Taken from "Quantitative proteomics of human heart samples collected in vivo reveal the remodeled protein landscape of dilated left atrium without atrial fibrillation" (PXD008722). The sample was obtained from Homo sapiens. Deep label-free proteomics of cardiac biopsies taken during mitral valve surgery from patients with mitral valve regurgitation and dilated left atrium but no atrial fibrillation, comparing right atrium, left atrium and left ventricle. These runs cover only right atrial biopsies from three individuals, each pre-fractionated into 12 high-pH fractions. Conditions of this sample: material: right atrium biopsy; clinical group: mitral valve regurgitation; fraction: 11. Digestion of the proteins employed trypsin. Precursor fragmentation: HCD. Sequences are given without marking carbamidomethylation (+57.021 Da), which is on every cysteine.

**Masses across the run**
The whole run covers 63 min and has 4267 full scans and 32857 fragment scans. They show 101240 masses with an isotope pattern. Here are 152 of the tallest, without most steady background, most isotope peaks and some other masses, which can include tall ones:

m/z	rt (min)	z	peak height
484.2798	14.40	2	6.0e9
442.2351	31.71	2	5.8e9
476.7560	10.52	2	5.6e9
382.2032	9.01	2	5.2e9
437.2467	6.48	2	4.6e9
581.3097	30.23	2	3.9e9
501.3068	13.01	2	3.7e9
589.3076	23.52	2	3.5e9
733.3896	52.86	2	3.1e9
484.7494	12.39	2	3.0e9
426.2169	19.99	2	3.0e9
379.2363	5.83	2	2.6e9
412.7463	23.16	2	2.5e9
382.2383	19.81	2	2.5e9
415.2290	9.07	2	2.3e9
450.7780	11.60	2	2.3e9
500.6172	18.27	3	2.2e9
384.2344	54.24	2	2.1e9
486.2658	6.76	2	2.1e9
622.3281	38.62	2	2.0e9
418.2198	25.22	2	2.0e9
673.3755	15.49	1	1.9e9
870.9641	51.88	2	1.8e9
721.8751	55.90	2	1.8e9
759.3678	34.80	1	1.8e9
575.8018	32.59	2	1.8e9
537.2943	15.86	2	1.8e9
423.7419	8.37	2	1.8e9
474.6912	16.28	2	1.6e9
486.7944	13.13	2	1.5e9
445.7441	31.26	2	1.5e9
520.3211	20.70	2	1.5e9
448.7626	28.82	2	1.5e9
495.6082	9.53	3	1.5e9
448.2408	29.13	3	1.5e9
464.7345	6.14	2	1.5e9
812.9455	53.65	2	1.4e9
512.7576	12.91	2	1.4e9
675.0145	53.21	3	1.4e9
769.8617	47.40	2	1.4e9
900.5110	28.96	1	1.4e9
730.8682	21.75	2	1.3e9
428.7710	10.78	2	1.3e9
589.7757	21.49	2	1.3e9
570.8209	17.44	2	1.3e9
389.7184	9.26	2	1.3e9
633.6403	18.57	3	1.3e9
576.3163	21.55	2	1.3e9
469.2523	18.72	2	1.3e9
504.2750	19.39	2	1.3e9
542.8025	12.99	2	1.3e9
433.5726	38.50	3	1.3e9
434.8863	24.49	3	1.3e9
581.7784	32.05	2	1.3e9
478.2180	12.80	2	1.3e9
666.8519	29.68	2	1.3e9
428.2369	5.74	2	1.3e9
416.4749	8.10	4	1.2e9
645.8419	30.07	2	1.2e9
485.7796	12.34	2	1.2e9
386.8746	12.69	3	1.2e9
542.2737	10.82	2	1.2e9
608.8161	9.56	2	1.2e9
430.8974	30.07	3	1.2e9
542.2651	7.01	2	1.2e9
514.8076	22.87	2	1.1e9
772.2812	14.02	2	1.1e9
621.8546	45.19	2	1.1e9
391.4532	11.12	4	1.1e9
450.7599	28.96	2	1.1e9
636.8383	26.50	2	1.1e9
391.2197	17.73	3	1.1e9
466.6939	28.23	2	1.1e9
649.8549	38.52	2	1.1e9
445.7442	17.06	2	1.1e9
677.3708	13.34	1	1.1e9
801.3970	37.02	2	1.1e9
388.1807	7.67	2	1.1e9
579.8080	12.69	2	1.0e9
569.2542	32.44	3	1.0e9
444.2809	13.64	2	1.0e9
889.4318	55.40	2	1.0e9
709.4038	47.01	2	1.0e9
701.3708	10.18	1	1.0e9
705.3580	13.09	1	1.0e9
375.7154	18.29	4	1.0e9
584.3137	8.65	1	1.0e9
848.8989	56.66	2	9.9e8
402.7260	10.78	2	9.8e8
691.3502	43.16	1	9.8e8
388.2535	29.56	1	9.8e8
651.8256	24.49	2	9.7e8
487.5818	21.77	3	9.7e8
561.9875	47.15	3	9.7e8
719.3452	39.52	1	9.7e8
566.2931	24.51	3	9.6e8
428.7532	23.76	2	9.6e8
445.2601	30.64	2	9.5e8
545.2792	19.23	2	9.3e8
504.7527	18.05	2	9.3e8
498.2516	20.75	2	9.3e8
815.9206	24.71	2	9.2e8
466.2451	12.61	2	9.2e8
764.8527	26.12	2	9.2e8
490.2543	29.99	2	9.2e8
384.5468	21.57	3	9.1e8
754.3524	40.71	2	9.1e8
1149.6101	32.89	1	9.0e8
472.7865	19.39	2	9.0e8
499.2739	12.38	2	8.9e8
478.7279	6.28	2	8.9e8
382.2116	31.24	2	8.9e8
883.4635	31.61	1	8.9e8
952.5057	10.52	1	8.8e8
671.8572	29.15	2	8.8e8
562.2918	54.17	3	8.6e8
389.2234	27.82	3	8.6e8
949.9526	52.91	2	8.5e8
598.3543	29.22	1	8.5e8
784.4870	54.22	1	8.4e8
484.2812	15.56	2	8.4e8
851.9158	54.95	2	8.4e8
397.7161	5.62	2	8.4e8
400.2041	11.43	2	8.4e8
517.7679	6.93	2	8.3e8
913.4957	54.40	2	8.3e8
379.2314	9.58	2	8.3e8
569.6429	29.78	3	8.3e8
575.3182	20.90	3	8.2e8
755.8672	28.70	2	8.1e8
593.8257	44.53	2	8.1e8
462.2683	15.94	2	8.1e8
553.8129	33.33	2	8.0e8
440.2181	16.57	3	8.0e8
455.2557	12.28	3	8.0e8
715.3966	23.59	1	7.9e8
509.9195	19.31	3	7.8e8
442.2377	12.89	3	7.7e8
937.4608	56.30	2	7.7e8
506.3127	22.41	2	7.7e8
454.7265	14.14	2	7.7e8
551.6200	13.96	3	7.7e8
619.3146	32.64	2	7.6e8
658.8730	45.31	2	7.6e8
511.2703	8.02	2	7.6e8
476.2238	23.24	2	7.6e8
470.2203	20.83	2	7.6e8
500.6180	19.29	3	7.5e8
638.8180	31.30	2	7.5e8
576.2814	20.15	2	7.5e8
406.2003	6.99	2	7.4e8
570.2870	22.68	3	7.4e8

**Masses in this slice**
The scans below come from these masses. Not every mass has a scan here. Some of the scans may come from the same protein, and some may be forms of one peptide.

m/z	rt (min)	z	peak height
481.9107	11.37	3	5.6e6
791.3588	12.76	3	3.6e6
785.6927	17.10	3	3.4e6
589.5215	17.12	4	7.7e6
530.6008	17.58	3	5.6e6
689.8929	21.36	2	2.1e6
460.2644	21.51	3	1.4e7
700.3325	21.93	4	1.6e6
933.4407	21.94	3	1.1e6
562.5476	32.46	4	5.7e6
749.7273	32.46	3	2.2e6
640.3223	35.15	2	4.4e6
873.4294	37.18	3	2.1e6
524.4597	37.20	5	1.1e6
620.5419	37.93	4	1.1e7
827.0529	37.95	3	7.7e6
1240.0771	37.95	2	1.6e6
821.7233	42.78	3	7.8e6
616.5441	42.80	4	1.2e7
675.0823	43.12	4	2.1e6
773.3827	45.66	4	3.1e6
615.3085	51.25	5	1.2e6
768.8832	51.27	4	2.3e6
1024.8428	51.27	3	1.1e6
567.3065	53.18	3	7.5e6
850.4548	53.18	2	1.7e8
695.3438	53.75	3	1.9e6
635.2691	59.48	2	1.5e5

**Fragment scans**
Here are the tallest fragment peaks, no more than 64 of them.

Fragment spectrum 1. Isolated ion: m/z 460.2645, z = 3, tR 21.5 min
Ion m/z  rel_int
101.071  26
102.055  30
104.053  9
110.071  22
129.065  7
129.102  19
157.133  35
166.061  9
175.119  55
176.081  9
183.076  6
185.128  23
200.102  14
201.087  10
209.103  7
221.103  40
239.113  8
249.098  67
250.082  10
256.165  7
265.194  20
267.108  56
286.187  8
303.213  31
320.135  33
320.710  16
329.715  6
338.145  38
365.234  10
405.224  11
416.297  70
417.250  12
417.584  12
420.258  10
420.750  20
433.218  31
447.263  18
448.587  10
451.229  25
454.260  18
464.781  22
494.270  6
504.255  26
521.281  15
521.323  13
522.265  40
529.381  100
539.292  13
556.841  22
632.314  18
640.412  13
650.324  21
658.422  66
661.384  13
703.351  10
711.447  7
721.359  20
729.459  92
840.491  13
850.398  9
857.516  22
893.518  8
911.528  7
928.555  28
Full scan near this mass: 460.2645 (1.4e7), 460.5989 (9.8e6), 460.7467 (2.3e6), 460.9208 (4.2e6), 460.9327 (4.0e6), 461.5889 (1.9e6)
Ranked matches:
1. EHALAQAELLKR 99%
From: Secretory carrier-associated membrane protein 1 (SCAMP1, O15126)
Peak labels: 101.071 [Q immonium], 102.055 [a1], 110.071 [H immonium], 157.133 [AL-CO internal], 175.119 [y1], 183.076 [AE-H2O internal], 185.128 [AL internal], 200.102 [AQ internal], 201.087 [AE internal], 209.103 [HA internal], 239.113 [a2], 249.098 [b2-H2O], 256.165 [ALA internal], 265.194 [y4^2+], 267.108 [b2], 286.187 [y2-NH3], 303.213 [y2], 320.135 [b3-H2O], 320.710 [y5-H2O^2+], 329.715 [y5^2+], 338.145 [b3], 365.234 [y6^2+], 416.297 [y3], 417.250 [y11^3+], 417.584 [y11^3+ M+1], 420.258 [y7-H2O^2+], 420.750 [y7-NH3^2+], 433.218 [b4-H2O], 451.229 [b4], 454.260 [p-H2O^3+], 464.781 [y8^2+], 494.270 [a5], 504.255 [b5-H2O], 521.323 [y9^2+], 522.265 [b5], 529.381 [y4], 556.841 [y10^2+], 632.314 [b6-H2O], 640.412 [y5-H2O], 650.324 [b6], 658.422 [y5], 703.351 [b7-H2O], 711.447 [y6-H2O], 721.359 [b7], 729.459 [y6], 840.491 [y7-NH3], 850.398 [b8], 857.516 [y7], 911.528 [y8-NH3], 928.555 [y8]

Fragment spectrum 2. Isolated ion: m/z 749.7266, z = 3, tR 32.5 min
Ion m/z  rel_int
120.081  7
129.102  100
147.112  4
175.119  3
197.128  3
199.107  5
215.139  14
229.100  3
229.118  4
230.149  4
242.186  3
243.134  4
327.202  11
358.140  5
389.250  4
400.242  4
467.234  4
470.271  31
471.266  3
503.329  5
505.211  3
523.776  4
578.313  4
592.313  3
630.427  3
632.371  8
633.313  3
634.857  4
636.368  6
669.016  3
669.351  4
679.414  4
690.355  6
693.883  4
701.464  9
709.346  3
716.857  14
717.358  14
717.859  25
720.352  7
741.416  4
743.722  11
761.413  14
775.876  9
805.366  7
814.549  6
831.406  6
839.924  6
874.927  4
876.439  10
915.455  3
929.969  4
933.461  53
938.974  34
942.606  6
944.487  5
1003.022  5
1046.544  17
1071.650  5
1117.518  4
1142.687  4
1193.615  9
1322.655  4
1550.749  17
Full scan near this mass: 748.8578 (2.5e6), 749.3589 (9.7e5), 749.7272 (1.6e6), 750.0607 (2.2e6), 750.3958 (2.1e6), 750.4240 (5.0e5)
Ranked matches:
1. ELKPTKPMQ(+0.98)FLGDEETVRK 99%
From: Phosphoglycerate mutase 2 (PGAM2, P15259)
Peak labels: 120.081 [F immonium], 129.102 [y1-H2O], 147.112 [y1], 199.107 [PT internal], 215.139 [a2], 229.100 [PM internal], 230.149 [TK internal], 242.186 [LK internal], 243.134 [b2], 327.202 [KPT internal], 358.140 [PMQ(+0.98) internal], 467.234 [y8^2+], 503.329 [y4], 505.211 [PMQ(+0.98)F internal], 523.776 [y9^2+], 592.313 [b10-H2O^2+], 632.371 [y5], 669.016 [y17^3+], 669.351 [y17^3+ M+1], 679.414 [b6-H2O], 743.722 [p-H2O^3+], 761.413 [y6], 775.876 [y13^2+], 831.406 [y14-NH3^2+], 839.924 [y14^2+], 876.439 [y7], 915.455 [y8-H2O], 929.969 [y16-H2O^2+], 933.461 [y8], 938.974 [y16^2+], 1003.022 [y17^2+], 1046.544 [y9], 1193.615 [y10], 1322.655 [y11], 1550.749 [y13]

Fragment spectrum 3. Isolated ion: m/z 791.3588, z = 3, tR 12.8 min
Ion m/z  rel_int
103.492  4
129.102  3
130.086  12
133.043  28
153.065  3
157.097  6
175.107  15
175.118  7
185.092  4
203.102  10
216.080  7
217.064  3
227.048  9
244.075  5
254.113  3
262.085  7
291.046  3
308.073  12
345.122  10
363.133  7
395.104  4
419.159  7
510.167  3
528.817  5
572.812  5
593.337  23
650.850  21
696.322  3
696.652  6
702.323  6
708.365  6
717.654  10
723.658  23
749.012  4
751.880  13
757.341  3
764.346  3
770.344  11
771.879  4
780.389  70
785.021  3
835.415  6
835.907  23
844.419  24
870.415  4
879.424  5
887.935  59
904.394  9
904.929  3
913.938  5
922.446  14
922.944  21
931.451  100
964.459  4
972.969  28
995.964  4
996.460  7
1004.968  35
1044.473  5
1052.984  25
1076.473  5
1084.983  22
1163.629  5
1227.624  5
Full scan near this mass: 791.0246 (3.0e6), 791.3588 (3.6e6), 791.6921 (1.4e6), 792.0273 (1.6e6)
Ranked matches:
1. TTCM(+15.99)SSQGSDDEQIKRENIR as its M+1 isotope 99%
From: Septin-10 (SEPTIN10, Q9P0V9)
Peak labels: 133.043 [C(cam) immonium], 175.107 [a2], 175.118 [y1], 185.092 [b2-H2O], 203.102 [b2], 244.075 [TC-H2O internal], 262.085 [TC internal], 308.073 [CM(+15.99) internal], 345.122 [b3-H2O], 363.133 [b3], 395.104 [CM(+15.99)S internal], 510.167 [b4], 528.817 [y8^2+], 593.337 [y9^2+], 650.850 [y10^2+], 708.365 [y11^2+], 723.658 [y18^3+], 751.880 [y12^2+], 757.341 [y19^3+], 771.879 [y13-NH3^2+], 780.389 [y13^2+], 785.021 [p-H2O^3+], 835.415 [y14-H2O^2+], 835.907 [y14-NH3^2+], 844.419 [y14^2+], 879.424 [y15-NH3^2+], 887.935 [y15^2+], 922.446 [y16-H2O^2+], 922.944 [y16-NH3^2+], 931.451 [y16^2+], 972.969 [y17-CH4SO^2+], 995.964 [y17-H2O^2+], 996.460 [y17-NH3^2+], 1004.968 [y17^2+], 1052.984 [y18-CH4SO^2+], 1076.473 [y18-NH3^2+], 1084.983 [y18^2+]

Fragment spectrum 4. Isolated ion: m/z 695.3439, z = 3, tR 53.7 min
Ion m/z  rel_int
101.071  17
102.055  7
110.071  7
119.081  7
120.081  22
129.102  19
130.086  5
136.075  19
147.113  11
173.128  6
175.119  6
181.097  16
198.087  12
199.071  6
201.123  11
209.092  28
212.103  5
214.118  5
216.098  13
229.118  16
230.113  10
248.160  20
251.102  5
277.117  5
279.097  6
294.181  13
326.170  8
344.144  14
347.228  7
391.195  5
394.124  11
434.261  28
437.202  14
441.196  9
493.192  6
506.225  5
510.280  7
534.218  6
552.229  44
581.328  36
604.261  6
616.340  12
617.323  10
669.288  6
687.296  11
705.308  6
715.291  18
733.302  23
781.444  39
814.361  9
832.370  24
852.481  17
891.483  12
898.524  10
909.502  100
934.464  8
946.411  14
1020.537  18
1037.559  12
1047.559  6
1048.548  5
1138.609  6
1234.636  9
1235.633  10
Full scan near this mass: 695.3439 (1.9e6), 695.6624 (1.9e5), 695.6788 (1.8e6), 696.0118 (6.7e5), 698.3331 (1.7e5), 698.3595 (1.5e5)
Ranked matches: no peptide assigned

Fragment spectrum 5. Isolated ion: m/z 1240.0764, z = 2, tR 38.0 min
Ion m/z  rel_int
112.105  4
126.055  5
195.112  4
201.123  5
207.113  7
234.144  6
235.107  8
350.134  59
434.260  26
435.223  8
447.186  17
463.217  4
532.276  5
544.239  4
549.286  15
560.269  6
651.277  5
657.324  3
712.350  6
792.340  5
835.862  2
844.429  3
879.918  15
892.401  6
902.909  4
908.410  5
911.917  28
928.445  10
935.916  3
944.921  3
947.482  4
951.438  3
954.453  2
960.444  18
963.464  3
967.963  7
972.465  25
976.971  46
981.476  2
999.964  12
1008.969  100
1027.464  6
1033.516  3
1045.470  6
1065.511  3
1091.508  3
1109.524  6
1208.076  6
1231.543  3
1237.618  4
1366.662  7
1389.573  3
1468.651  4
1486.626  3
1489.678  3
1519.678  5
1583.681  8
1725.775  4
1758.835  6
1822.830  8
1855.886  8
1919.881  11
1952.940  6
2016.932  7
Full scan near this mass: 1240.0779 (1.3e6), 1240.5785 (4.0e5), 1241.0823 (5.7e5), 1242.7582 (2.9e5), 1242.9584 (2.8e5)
Ranked matches:
1. SFDIPPPPM(+15.99)DEKHPYYN(+0.98)SISK 95%
From: Phosphoglycerate mutase 2 (PGAM2, P15259)
Peak labels: 195.112 [PP internal], 201.123 [SI internal], 207.113 [a2], 234.144 [y2], 235.107 [b2], 350.134 [b3], 434.260 [y4], 435.223 [a4], 463.217 [b4], 532.276 [a5], 549.286 [y5], 560.269 [b5], 651.277 [PPPPM(+15.99)D internal], 657.324 [b6], 712.350 [y6], 879.918 [y15-CH4SO^2+], 902.909 [y15-H2O^2+], 911.917 [y15^2+], 928.445 [y16-CH4SO^2+], 951.438 [y16-H2O^2+], 954.453 [y8-H2O], 960.444 [y16^2+], 972.465 [y8], 976.971 [y17-CH4SO^2+], 999.964 [y17-H2O^2+], 1008.969 [y17^2+], 1033.516 [y18-CH4SO^2+], 1065.511 [y18^2+], 1091.508 [y9-H2O], 1109.524 [y9], 1208.076 [p-CH4SO^2+], 1237.618 [y10], 1366.662 [y11], 1489.678 [b13-H2O], 1725.775 [y14], 1758.835 [y15-CH4SO], 1822.830 [y15], 1855.886 [y16-CH4SO], 1919.881 [y16], 1952.940 [y17-CH4SO], 2016.932 [y17]

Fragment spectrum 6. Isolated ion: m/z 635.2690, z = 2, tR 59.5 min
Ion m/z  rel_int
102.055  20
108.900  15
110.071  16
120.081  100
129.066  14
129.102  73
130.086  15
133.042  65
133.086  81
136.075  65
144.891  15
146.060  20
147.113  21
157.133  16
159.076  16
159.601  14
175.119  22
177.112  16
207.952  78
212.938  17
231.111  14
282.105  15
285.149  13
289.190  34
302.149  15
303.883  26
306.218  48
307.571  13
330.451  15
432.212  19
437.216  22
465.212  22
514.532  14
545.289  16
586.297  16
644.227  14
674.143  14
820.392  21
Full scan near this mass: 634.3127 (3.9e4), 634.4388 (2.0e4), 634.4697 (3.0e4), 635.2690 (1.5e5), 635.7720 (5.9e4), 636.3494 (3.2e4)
Ranked matches: unassigned

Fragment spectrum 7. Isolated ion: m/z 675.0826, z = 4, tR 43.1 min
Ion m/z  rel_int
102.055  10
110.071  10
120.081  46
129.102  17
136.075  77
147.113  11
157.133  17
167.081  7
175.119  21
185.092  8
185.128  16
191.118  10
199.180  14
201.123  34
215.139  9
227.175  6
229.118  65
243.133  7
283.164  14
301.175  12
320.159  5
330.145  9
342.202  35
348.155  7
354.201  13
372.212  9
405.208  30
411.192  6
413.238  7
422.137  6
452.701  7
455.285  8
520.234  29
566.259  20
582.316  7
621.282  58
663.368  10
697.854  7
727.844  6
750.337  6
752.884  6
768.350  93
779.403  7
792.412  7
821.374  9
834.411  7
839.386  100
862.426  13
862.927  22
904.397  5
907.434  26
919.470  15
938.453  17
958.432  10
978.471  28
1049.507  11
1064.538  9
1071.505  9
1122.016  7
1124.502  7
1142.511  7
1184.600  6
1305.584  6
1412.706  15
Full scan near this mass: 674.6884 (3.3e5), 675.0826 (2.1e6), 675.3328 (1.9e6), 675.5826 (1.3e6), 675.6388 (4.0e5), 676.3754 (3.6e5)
Ranked matches:
1. VEIIANDQGNRTTPSYVAFTDTER 50%
2. VEILANDQGNRTTPSYVAFTDTER 35%
The sequence fits with Ile and with Leu.
From: Heat shock cognate 71 kDa protein (HSPA8, P11142) (or a close relative)
Peak labels for the leading candidate: 102.055 [E immonium], 120.081 [F immonium], 136.075 [Y immonium], 157.133 [IA-CO internal], 167.081 [PS-H2O internal], 175.119 [y1], 185.092 [PS internal], 185.128 [IA internal], 199.180 [II-CO internal], 201.123 [a2], 215.139 [EI-CO internal], 227.175 [II internal], 229.118 [b2], 243.133 [EI internal], 320.159 [AFT internal], 330.145 [PSY-H2O internal], 342.202 [b3], 348.155 [PSY internal], 405.208 [y3], 411.192 [y7-H2O^2+], 455.285 [b4], 520.234 [y4], 621.282 [y5], 697.854 [b13-H2O^2+], 750.337 [y6-H2O], 768.350 [y6], 821.374 [y7-H2O], 839.386 [y7], 938.453 [y8], 1122.016 [y20^2+], 1412.706 [b13]

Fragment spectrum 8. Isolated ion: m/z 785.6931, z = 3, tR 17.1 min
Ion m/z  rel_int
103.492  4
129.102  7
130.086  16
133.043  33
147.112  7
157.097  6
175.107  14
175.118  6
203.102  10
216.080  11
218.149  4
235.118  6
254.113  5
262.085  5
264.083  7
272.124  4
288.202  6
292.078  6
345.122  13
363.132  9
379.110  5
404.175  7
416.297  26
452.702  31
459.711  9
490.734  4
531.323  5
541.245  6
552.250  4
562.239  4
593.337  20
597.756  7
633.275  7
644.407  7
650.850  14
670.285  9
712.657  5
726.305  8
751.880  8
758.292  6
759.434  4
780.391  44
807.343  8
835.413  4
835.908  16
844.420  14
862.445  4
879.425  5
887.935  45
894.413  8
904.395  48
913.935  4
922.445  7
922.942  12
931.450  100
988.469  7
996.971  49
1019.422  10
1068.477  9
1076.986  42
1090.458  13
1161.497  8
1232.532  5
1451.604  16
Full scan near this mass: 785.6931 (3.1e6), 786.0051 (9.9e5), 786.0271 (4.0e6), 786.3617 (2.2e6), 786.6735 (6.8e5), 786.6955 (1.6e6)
Ranked matches:
1. TTCMSSQGSDDEQIKRENIR 99%
From: Septin-10 (SEPTIN10, Q9P0V9)
Peak labels: 133.043 [C(cam) immonium], 175.107 [a2], 175.118 [y1], 203.102 [b2], 262.085 [TC internal], 264.083 [CM-CO internal], 288.202 [y2], 292.078 [CM internal], 345.122 [b3-H2O], 363.132 [b3], 379.110 [CMS internal], 593.337 [y9^2+], 650.850 [y10^2+], 751.880 [y12^2+], 780.391 [y13^2+], 835.413 [y14-H2O^2+], 835.908 [y14-NH3^2+], 844.420 [y14^2+], 879.425 [y15-NH3^2+], 887.935 [y15^2+], 922.445 [y16-H2O^2+], 922.942 [y16-NH3^2+], 931.450 [y16^2+], 996.971 [y17^2+], 1068.477 [y18-NH3^2+], 1076.986 [y18^2+]

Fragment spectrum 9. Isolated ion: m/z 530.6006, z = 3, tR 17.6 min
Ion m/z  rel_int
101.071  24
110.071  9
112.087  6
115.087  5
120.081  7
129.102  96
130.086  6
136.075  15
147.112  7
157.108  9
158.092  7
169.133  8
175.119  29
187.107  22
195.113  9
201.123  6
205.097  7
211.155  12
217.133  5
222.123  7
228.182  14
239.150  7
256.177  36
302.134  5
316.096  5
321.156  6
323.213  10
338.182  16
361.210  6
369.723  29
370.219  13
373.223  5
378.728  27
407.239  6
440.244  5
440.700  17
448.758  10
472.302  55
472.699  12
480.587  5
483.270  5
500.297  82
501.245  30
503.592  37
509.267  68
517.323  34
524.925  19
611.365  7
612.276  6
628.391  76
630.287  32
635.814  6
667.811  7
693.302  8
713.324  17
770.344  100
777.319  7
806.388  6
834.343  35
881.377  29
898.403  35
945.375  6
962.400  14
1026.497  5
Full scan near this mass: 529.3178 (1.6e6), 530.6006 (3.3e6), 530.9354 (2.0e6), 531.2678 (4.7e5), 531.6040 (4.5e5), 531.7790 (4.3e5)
Ranked matches:
1. RVPFKQGM(+15.99)EYYR 99%
From: Acylamino-acid-releasing enzyme (APEH, P13798)
Peak labels: 101.071 [Q immonium], 112.087 [R-NH3 immonium], 120.081 [b2-NH3^2+], 136.075 [Y immonium], 157.108 [y1-H2O], 158.092 [y1-NH3], 175.119 [y1], 228.182 [a2], 239.150 [b2-NH3], 256.177 [b2], 321.156 [y2-NH3], 338.182 [y2], 369.723 [b6-H2O^2+], 370.219 [b6-NH3^2+], 373.223 [PFK internal], 378.728 [b6^2+], 407.239 [b7^2+], 472.302 [a4], 472.699 [y7-H2O^2+], 483.270 [b4-NH3], 500.297 [b4], 501.245 [y3], 509.267 [p-CH4SO^3+], 524.925 [p-NH3^3+], 611.365 [b5-NH3], 612.276 [y4-H2O], 628.391 [b5], 630.287 [y4], 635.814 [y10-CH4SO^2+], 667.811 [y10^2+], 713.324 [y5-CH4SO], 770.344 [y6-CH4SO], 777.319 [y5], 834.343 [y6], 898.403 [y7-CH4SO], 945.375 [y7-NH3], 962.400 [y7], 1026.497 [y8-CH4SO]

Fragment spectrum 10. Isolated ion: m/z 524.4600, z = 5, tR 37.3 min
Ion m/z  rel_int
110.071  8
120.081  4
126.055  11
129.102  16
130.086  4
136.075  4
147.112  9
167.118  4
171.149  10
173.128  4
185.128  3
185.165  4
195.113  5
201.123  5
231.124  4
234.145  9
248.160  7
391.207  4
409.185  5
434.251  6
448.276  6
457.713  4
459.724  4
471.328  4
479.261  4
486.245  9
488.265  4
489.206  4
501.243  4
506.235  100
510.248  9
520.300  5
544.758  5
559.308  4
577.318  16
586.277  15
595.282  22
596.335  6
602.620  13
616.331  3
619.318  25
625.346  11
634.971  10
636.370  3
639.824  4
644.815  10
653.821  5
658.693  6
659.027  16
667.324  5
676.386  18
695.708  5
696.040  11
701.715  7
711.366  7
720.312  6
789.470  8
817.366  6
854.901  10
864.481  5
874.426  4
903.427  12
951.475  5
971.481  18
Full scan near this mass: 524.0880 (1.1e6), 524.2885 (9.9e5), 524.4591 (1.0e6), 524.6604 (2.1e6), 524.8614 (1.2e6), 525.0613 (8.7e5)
Ranked matches:
1. RSFDIPPPPMDEKHPYYNSISK 99%
From: Phosphoglycerate mutase 2 (PGAM2, P15259)
Peak labels: 110.071 [H immonium], 120.081 [F immonium], 129.102 [y1-H2O], 130.086 [y1-NH3], 136.075 [Y immonium], 147.112 [y1], 167.118 [PP-CO internal], 173.128 [SI-CO internal], 195.113 [PP internal], 201.123 [SI internal], 234.145 [y2], 391.207 [b3], 486.245 [y8^2+], 489.206 [b4-NH3], 506.235 [b4], 602.620 [y15^3+], 619.318 [b5], 634.971 [y16^3+], 667.324 [y17^3+], 711.366 [y6], 854.901 [y14^2+], 874.426 [y7], 903.427 [y15^2+], 971.481 [y8]

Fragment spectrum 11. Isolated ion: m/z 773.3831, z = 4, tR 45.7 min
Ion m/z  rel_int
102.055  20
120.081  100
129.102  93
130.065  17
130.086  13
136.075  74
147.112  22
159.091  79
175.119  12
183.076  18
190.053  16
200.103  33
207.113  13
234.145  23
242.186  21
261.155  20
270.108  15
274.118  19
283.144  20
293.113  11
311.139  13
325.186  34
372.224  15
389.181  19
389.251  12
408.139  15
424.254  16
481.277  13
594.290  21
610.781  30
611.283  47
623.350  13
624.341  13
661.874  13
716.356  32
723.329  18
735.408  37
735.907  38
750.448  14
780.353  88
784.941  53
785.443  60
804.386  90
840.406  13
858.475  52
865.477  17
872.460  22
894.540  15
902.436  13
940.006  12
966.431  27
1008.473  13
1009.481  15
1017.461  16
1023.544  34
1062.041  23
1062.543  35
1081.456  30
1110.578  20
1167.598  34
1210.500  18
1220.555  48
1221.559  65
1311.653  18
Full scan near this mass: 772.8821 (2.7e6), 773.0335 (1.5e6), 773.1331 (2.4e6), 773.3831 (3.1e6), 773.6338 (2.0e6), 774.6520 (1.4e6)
Ranked matches:
1. LKKPDQAIKGDQFVFYEDWGENM(+15.99)VSK as its M+2 isotope 99%
From: Acylamino-acid-releasing enzyme (APEH, P13798)
Peak labels: 102.055 [E immonium], 120.081 [F immonium], 129.102 [y1-H2O], 130.086 [y1-NH3], 136.075 [Y immonium], 147.112 [y1], 159.091 [W immonium], 200.103 [QA internal], 234.145 [y2], 242.186 [b2], 261.155 [b7^3+], 283.144 [FY-CO internal], 293.113 [YE internal], 311.139 [FY internal], 408.139 [YED internal], 594.290 [y5], 661.874 [b12^2+], 716.356 [y7-CH4SO], 723.329 [y6], 735.408 [b13^2+], 735.907 [b13^2+ M+1], 780.353 [y7], 784.941 [b14^2+], 785.443 [b14^2+ M+1], 858.475 [b15^2+], 894.540 [b8], 902.436 [y8-CH4SO], 940.006 [b16^2+], 966.431 [y8], 1017.461 [y9-CH4SO], 1062.041 [b18^2+], 1062.543 [b18^2+ M+1], 1081.456 [y9], 1210.500 [y10]

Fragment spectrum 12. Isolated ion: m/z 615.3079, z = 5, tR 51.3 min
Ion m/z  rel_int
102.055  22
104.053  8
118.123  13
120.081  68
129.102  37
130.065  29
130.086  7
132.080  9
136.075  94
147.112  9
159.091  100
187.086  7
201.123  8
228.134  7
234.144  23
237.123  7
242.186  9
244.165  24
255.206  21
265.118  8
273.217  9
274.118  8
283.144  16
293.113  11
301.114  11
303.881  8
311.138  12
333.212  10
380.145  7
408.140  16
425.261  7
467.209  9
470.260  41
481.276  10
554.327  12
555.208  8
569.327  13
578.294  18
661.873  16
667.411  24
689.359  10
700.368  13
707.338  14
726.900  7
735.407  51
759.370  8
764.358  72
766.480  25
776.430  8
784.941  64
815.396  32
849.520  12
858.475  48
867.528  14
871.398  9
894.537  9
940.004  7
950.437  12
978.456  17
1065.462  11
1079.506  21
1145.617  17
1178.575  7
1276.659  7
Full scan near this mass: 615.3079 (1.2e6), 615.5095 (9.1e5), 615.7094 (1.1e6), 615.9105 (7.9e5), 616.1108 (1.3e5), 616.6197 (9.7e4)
Ranked matches:
1. LKKPDQAIKGDQFVFYEDWGENMVSK 99%
From: Acylamino-acid-releasing enzyme (APEH, P13798)
Peak labels: 102.055 [E immonium], 104.053 [M immonium], 120.081 [F immonium], 129.102 [y1-H2O], 130.086 [y1-NH3], 136.075 [Y immonium], 147.112 [y1], 159.091 [W immonium], 234.144 [y2], 242.186 [b2], 265.118 [YE-CO internal], 283.144 [FY-CO internal], 293.113 [YE internal], 301.114 [GDQ internal], 311.138 [FY internal], 333.212 [y3], 408.140 [YED internal], 467.209 [y8-NH3^2+], 555.208 [FYED internal], 578.294 [y5], 661.873 [b12^2+], 707.338 [y6], 726.900 [b13-NH3^2+], 735.407 [b13^2+], 764.358 [y7], 776.430 [b14-NH3^2+], 784.941 [b14^2+], 858.475 [b15^2+], 894.537 [b8], 940.004 [b16^2+], 950.437 [y8], 1065.462 [y9]

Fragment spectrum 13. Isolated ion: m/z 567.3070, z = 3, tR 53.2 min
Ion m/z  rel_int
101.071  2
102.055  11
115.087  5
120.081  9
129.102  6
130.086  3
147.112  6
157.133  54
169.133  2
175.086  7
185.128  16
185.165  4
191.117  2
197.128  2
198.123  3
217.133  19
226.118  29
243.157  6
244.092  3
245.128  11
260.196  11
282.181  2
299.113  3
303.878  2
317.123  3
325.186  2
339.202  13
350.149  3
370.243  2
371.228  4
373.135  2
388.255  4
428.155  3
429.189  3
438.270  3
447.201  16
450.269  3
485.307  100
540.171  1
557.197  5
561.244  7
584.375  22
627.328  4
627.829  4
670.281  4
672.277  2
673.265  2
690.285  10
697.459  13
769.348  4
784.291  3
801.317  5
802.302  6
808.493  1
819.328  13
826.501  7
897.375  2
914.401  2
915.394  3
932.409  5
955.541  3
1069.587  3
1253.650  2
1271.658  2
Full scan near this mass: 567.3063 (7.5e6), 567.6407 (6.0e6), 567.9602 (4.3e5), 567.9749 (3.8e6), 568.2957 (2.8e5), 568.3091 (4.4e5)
Ranked matches:
1. ALPFW(+15.99)NEEIVPQIK 90%
From: Phosphoglycerate mutase 2 (PGAM2, P15259) (or a close relative)
Peak labels: 101.071 [Q immonium], 102.055 [E immonium], 120.081 [F immonium], 129.102 [y1-H2O], 130.086 [y1-NH3], 147.112 [y1], 157.133 [a2], 169.133 [VP-CO internal], 185.128 [b2], 197.128 [VP internal], 198.123 [PQ-CO internal], 217.133 [PF-CO internal], 226.118 [PQ internal], 243.157 [y4^2+], 244.092 [NE internal], 245.128 [PF internal], 260.196 [y2], 282.181 [b3], 317.123 [W(+15.99)N internal], 325.186 [VPQ internal], 339.202 [PQI internal], 350.149 [FW(+15.99) internal], 370.243 [y3-H2O], 371.228 [y3-NH3], 373.135 [NEE internal], 388.255 [y3], 438.270 [IVPQ internal], 447.201 [PFW(+15.99) internal], 485.307 [y4], 561.244 [PFW(+15.99)N internal], 584.375 [y5], 627.328 [y10-H2O^2+], 627.829 [y10-H2O^2+ M+1], 690.285 [PFW(+15.99)NE internal], 697.459 [y6], 808.493 [y7-H2O], 819.328 [PFW(+15.99)NEE internal], 826.501 [y7], 955.541 [y8], 1069.587 [y9], 1253.650 [y10-H2O], 1271.658 [y10]

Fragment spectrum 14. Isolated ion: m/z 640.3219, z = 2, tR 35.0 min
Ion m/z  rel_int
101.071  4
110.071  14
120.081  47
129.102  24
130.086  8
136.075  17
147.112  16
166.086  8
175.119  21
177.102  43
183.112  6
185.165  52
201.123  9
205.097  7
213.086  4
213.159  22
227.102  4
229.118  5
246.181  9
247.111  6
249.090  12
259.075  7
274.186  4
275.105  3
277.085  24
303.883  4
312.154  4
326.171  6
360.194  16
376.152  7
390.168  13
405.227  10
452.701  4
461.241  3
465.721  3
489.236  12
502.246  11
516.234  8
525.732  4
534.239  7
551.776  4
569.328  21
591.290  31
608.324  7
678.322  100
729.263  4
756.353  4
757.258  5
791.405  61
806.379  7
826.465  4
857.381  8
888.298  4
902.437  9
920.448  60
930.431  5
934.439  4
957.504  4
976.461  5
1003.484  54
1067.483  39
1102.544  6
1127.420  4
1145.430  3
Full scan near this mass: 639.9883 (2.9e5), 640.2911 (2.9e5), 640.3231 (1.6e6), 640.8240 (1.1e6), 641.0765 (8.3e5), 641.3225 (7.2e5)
Ranked matches:
1. LVM(+15.99)ELSGEMVR 99%
From: NADH dehydrogenase [ubiquinone] iron-sulfur protein 2, mitochondrial (NDUFS2, O75306)
Peak labels: 175.119 [y1], 183.112 [LS-H2O internal], 185.165 [a2], 201.123 [LS internal], 213.159 [b2], 247.111 [VM(+15.99) internal], 249.090 [M(+15.99)E-CO internal], 259.075 [M(+15.99)E-H2O internal], 274.186 [y2], 277.085 [M(+15.99)E internal], 360.194 [b3], 376.152 [VM(+15.99)E internal], 390.168 [M(+15.99)EL internal], 405.227 [y3], 461.241 [a4], 489.236 [b4], 502.246 [y9-CH4SO^2+], 525.732 [y9-NH3^2+], 534.239 [y9^2+], 591.290 [y5], 608.324 [p-CH4SO^2+], 678.322 [y6], 791.405 [y7], 902.437 [y8-H2O], 920.448 [y8], 1003.484 [y9-CH4SO], 1067.483 [y9]

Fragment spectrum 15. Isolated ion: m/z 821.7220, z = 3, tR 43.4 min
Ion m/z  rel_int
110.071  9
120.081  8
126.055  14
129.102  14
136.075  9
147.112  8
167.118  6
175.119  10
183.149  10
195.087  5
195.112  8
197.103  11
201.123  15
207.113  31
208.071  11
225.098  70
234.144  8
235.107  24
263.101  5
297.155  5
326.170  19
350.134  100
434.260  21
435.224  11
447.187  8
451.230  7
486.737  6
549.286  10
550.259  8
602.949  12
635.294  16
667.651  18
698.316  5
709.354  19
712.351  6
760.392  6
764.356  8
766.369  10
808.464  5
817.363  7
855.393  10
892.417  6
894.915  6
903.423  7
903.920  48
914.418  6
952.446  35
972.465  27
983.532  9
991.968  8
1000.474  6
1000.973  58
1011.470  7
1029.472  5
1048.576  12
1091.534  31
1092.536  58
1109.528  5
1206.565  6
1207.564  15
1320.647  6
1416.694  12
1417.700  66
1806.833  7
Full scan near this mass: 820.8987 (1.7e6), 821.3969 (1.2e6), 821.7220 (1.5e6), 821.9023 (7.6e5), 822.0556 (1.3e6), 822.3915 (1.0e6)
Against scan 5, the neutral mass is about 15.99 Da lighter. Recurring here: that scan's b2, b3, y2, y4, y5, y6, y8 and y9. Shifted by that mass, divided by the ion's charge: that scan's y15 to 1806.833, y15^2+ to 903.920, y16^2+ to 952.446, y17^2+ to 1000.973.
Ranked matches:
1. SFDIPPPPMDEKHPYYN(+0.98)SISK 99%
From: Phosphoglycerate mutase 2 (PGAM2, P15259)
Peak labels: 110.071 [H immonium], 120.081 [F immonium], 129.102 [y1-H2O], 136.075 [Y immonium], 147.112 [y1], 167.118 [PP-CO internal], 195.112 [PP internal], 201.123 [SI internal], 207.113 [a2], 234.144 [y2], 235.107 [b2], 263.101 [FD internal], 326.170 [DIP internal], 350.134 [b3], 434.260 [y4], 486.737 [y8^2+], 549.286 [y5], 698.316 [PPMDEK internal], 712.351 [y6], 855.393 [y14^2+], 894.915 [y15-H2O^2+], 903.920 [y15^2+], 952.446 [y16^2+], 972.465 [y8], 991.968 [y17-H2O^2+], 1000.973 [y17^2+], 1109.528 [y9], 1806.833 [y15]

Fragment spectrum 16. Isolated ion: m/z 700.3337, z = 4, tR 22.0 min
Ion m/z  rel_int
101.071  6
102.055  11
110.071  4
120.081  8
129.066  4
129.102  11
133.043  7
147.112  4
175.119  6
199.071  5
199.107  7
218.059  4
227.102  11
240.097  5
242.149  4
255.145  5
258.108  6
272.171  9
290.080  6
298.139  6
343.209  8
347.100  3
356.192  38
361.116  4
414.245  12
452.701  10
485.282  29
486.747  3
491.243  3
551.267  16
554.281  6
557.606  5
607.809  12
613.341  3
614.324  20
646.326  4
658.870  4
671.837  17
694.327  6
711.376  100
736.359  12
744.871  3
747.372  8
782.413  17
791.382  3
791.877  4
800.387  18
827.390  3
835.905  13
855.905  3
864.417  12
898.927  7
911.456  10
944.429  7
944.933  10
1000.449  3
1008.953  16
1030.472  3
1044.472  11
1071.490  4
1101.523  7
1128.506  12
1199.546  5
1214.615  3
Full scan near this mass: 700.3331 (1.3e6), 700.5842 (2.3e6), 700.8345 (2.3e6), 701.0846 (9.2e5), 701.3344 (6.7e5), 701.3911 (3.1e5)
Ranked matches:
1. KRGEAASGSGAELQEQAGCEAPEAAAPR 99%
From: Protein FAM8A1 (FAM8A1, Q9UBU6)
Peak labels: 101.071 [Q immonium], 102.055 [E immonium], 129.066 [GA internal], 133.043 [C(cam) immonium], 175.119 [y1], 199.107 [PE-CO internal], 218.059 [GC internal], 227.102 [PE internal], 240.097 [QE-H2O internal], 242.149 [LQ internal], 255.145 [y2-NH3], 258.108 [QE internal], 272.171 [y2], 290.080 [CE internal], 298.139 [EAP internal], 343.209 [y3], 347.100 [GCE internal], 356.192 [y7^2+], 361.116 [CEA internal], 414.245 [y4], 485.282 [y5], 486.747 [b11^2+], 491.243 [b15^3+], 551.267 [b12^2+], 557.606 [b17^3+], 607.809 [b13^2+], 613.341 [b6], 614.324 [y6], 671.837 [b14^2+], 711.376 [y7], 736.359 [b15^2+], 782.413 [y8], 791.382 [b16-H2O^2+], 791.877 [b16-NH3^2+], 800.387 [b16^2+], 835.905 [b17^2+], 855.905 [b18-NH3^2+], 864.417 [b18^2+], 911.456 [y9], 944.429 [b19^2+], 944.933 [b19^2+ M+1], 1000.449 [b20-NH3^2+], 1008.953 [b20^2+], 1044.472 [b21^2+], 1071.490 [y10], 1101.523 [b12], 1128.506 [y11], 1199.546 [y12], 1214.615 [b13]

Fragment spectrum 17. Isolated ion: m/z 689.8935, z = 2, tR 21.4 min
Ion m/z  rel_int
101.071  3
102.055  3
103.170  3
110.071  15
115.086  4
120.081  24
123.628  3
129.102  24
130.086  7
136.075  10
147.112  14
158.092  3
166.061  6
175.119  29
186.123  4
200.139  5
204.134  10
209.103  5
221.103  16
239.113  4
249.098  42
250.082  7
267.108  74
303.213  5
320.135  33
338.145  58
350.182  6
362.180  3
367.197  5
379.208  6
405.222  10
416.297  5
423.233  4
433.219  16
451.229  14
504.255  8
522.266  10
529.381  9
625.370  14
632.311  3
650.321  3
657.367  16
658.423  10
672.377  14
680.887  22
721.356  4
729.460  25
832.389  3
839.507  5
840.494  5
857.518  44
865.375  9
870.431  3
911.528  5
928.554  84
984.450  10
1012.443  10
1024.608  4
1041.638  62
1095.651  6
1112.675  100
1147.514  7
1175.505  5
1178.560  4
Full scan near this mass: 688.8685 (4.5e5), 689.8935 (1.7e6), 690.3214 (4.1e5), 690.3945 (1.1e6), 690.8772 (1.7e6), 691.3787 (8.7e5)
The same neutral mass as scan 1, in a different charge state and at about the same time. Recurring here: scan 1's y1, y2, y3, y4, y5, y6, y7 and y8.
Ranked matches:
1. EHALAQAELLKR 99%
From: Secretory carrier-associated membrane protein 1 (SCAMP1, O15126)
Peak labels: 101.071 [Q immonium], 102.055 [a1], 110.071 [H immonium], 158.092 [y1-NH3], 175.119 [y1], 209.103 [HA internal], 239.113 [a2], 249.098 [b2-H2O], 267.108 [b2], 303.213 [y2], 320.135 [b3-H2O], 338.145 [b3], 416.297 [y3], 423.233 [a4], 433.219 [b4-H2O], 451.229 [b4], 504.255 [b5-H2O], 522.266 [b5], 529.381 [y4], 625.370 [y11^2+], 632.311 [b6-H2O], 650.321 [b6], 658.423 [y5], 680.887 [p-H2O^2+], 721.356 [b7], 729.460 [y6], 832.389 [b8-H2O], 839.507 [y7-H2O], 840.494 [y7-NH3], 857.518 [y7], 911.528 [y8-NH3], 928.554 [y8], 1024.608 [y9-NH3], 1041.638 [y9], 1095.651 [y10-NH3], 1112.675 [y10]

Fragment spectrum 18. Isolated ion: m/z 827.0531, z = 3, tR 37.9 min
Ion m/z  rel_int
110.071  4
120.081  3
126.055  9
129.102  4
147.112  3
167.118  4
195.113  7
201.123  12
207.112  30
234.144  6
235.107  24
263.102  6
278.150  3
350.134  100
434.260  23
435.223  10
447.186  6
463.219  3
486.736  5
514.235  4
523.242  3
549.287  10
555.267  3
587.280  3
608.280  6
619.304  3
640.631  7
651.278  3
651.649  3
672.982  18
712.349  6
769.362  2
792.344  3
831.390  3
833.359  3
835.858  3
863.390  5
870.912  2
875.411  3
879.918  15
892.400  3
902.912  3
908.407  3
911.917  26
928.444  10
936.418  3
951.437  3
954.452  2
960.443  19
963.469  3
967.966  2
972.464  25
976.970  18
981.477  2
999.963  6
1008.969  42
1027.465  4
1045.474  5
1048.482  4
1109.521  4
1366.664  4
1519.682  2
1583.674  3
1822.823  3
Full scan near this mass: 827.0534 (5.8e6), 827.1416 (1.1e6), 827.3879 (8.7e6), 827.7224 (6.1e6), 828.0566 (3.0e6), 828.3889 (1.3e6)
Same neutral mass as scan 5, in a different charge state and at about the same time. Recurring here: scan 5's y6, y8, y9, y11, y15, y15^2+, y16^2+ and y17^2+.
Ranked matches:
1. SFDIPPPPM(+15.99)DEKHPYYN(+0.98)SISK 95%
From: Phosphoglycerate mutase 2 (PGAM2, P15259)
Peak labels: 110.071 [H immonium], 120.081 [F immonium], 129.102 [y1-H2O], 147.112 [y1], 167.118 [PP-CO internal], 195.113 [PP internal], 201.123 [SI internal], 207.112 [a2], 234.144 [y2], 235.107 [b2], 263.102 [FD internal], 350.134 [b3], 434.260 [y4], 435.223 [a4], 463.219 [b4], 486.736 [y8^2+], 549.287 [y5], 555.267 [y9^2+], 651.278 [PPPPM(+15.99)D internal], 712.349 [y6], 831.390 [y14-CH4SO^2+], 863.390 [y14^2+], 875.411 [y7], 879.918 [y15-CH4SO^2+], 902.912 [y15-H2O^2+], 911.917 [y15^2+], 928.444 [y16-CH4SO^2+], 951.437 [y16-H2O^2+], 954.452 [y8-H2O], 960.443 [y16^2+], 972.464 [y8], 976.970 [y17-CH4SO^2+], 999.963 [y17-H2O^2+], 1008.969 [y17^2+], 1109.521 [y9], 1366.664 [y11], 1822.823 [y15]

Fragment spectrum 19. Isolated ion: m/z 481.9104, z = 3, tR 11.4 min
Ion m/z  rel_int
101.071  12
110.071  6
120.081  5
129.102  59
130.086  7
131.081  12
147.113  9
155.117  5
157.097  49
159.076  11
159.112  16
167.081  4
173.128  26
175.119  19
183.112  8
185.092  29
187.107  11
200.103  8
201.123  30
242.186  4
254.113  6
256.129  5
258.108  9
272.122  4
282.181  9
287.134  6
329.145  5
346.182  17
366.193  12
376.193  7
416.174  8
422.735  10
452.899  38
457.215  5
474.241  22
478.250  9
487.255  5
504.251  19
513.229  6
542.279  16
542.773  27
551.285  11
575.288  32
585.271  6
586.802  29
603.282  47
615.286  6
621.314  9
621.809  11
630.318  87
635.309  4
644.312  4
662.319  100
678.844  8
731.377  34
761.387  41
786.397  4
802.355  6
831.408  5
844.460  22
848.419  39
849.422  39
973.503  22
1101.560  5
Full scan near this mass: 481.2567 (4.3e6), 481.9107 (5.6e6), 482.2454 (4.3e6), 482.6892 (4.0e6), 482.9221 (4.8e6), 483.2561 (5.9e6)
Ranked matches:
1. SPSAQELKEQGNR 99%
From: E3 ubiquitin-protein ligase CHIP (STUB1, Q9UNE7)
Peak labels: 101.071 [Q immonium], 131.081 [SA-CO internal], 157.097 [a2], 159.076 [SA internal], 167.081 [b2-H2O], 175.119 [y1], 185.092 [b2], 200.103 [AQ internal], 242.186 [LK internal], 254.113 [b3-H2O], 256.129 [PSA internal], 258.108 [QE internal], 272.122 [b3], 287.134 [SAQ internal], 329.145 [AQE internal], 346.182 [y3], 366.193 [y6^2+], 416.174 [SAQE internal], 422.735 [y7^2+], 452.899 [y12^3+], 457.215 [y4-NH3], 474.241 [y4], 478.250 [y8-H2O^2+], 487.255 [y8^2+], 513.229 [PSAQE internal], 542.279 [y9-H2O^2+], 542.773 [y9-NH3^2+], 551.285 [y9^2+], 585.271 [y5-H2O], 586.802 [y10^2+], 603.282 [y5], 621.314 [y11-H2O^2+], 621.809 [y11-NH3^2+], 630.318 [y11^2+], 635.309 [b12^2+], 678.844 [y12^2+], 731.377 [y6], 844.460 [y7], 973.503 [y8], 1101.560 [y9]
Probably co-isolated: LSVSAQNSR (2+), giving 201.123 [b2], 376.193 [y3], 504.251 [y4], 575.288 [y5], 662.319 [y6], 761.387 [y7], 848.419 [y8]

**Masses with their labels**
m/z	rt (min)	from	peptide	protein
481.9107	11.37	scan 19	SPSAQELKEQGNR	STUB1
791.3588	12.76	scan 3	TTCM(+15.99)SSQGSDDEQIKRENIR as its M+1 isotope	SEPTIN10
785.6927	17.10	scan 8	TTCMSSQGSDDEQIKRENIR	SEPTIN10
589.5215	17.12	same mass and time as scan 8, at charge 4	TTCMSSQGSDDEQIKRENIR	SEPTIN10
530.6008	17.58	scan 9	RVPFKQGM(+15.99)EYYR	APEH
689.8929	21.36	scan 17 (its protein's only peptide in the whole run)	EHALAQAELLKR	SCAMP1 (rests on one peptide)
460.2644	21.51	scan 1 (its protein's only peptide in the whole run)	EHALAQAELLKR	SCAMP1 (rests on one peptide)
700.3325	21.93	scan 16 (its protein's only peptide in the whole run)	KRGEAASGSGAELQEQAGCEAPEAAAPR	FAM8A1 (rests on one peptide)
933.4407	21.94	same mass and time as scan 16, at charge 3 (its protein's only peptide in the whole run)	KRGEAASGSGAELQEQAGCEAPEAAAPR	FAM8A1 (rests on one peptide)
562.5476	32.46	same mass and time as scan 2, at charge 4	ELKPTKPMQ(+0.98)FLGDEETVRK	PGAM2
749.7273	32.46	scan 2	ELKPTKPMQ(+0.98)FLGDEETVRK	PGAM2
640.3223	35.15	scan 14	LVM(+15.99)ELSGEMVR	NDUFS2
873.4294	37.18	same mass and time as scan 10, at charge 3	RSFDIPPPPMDEKHPYYNSISK	PGAM2
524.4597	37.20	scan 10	RSFDIPPPPMDEKHPYYNSISK	PGAM2
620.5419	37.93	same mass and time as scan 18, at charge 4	SFDIPPPPM(+15.99)DEKHPYYN(+0.98)SISK	PGAM2
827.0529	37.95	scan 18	SFDIPPPPM(+15.99)DEKHPYYN(+0.98)SISK	PGAM2
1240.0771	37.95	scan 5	SFDIPPPPM(+15.99)DEKHPYYN(+0.98)SISK	PGAM2
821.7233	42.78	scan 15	SFDIPPPPMDEKHPYYN(+0.98)SISK	PGAM2
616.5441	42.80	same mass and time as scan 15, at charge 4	SFDIPPPPMDEKHPYYN(+0.98)SISK	PGAM2
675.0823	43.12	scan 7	VEIIANDQGNRTTPSYVAFTDTER (I or L uncertain)	HSPA8 (or a close relative)
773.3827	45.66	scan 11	LKKPDQAIKGDQFVFYEDWGENM(+15.99)VSK as its M+2 isotope	APEH
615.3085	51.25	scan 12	LKKPDQAIKGDQFVFYEDWGENMVSK	APEH
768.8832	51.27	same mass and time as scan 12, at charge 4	LKKPDQAIKGDQFVFYEDWGENMVSK	APEH
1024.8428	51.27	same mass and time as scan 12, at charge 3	LKKPDQAIKGDQFVFYEDWGENMVSK	APEH
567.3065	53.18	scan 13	ALPFW(+15.99)NEEIVPQIK	PGAM2 (or a close relative)
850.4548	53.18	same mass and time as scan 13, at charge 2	ALPFW(+15.99)NEEIVPQIK	PGAM2 (or a close relative)
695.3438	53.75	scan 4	not assigned	-
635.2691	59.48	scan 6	not assigned	-

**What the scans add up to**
- Scans 2, 5, 10, 13, 15 and 18: 4 peptides of Phosphoglycerate mutase 2 (PGAM2, P15259). These scans cover residues 117-138, 163-176 and 223-241 of its 253 residues. 1 of the peptides could also come from a close relative.
- Scans 9, 11 and 12: 2 peptides of Acylamino-acid-releasing enzyme (APEH, P13798). These scans cover residues 194-219 and 677-688 of its 732 residues.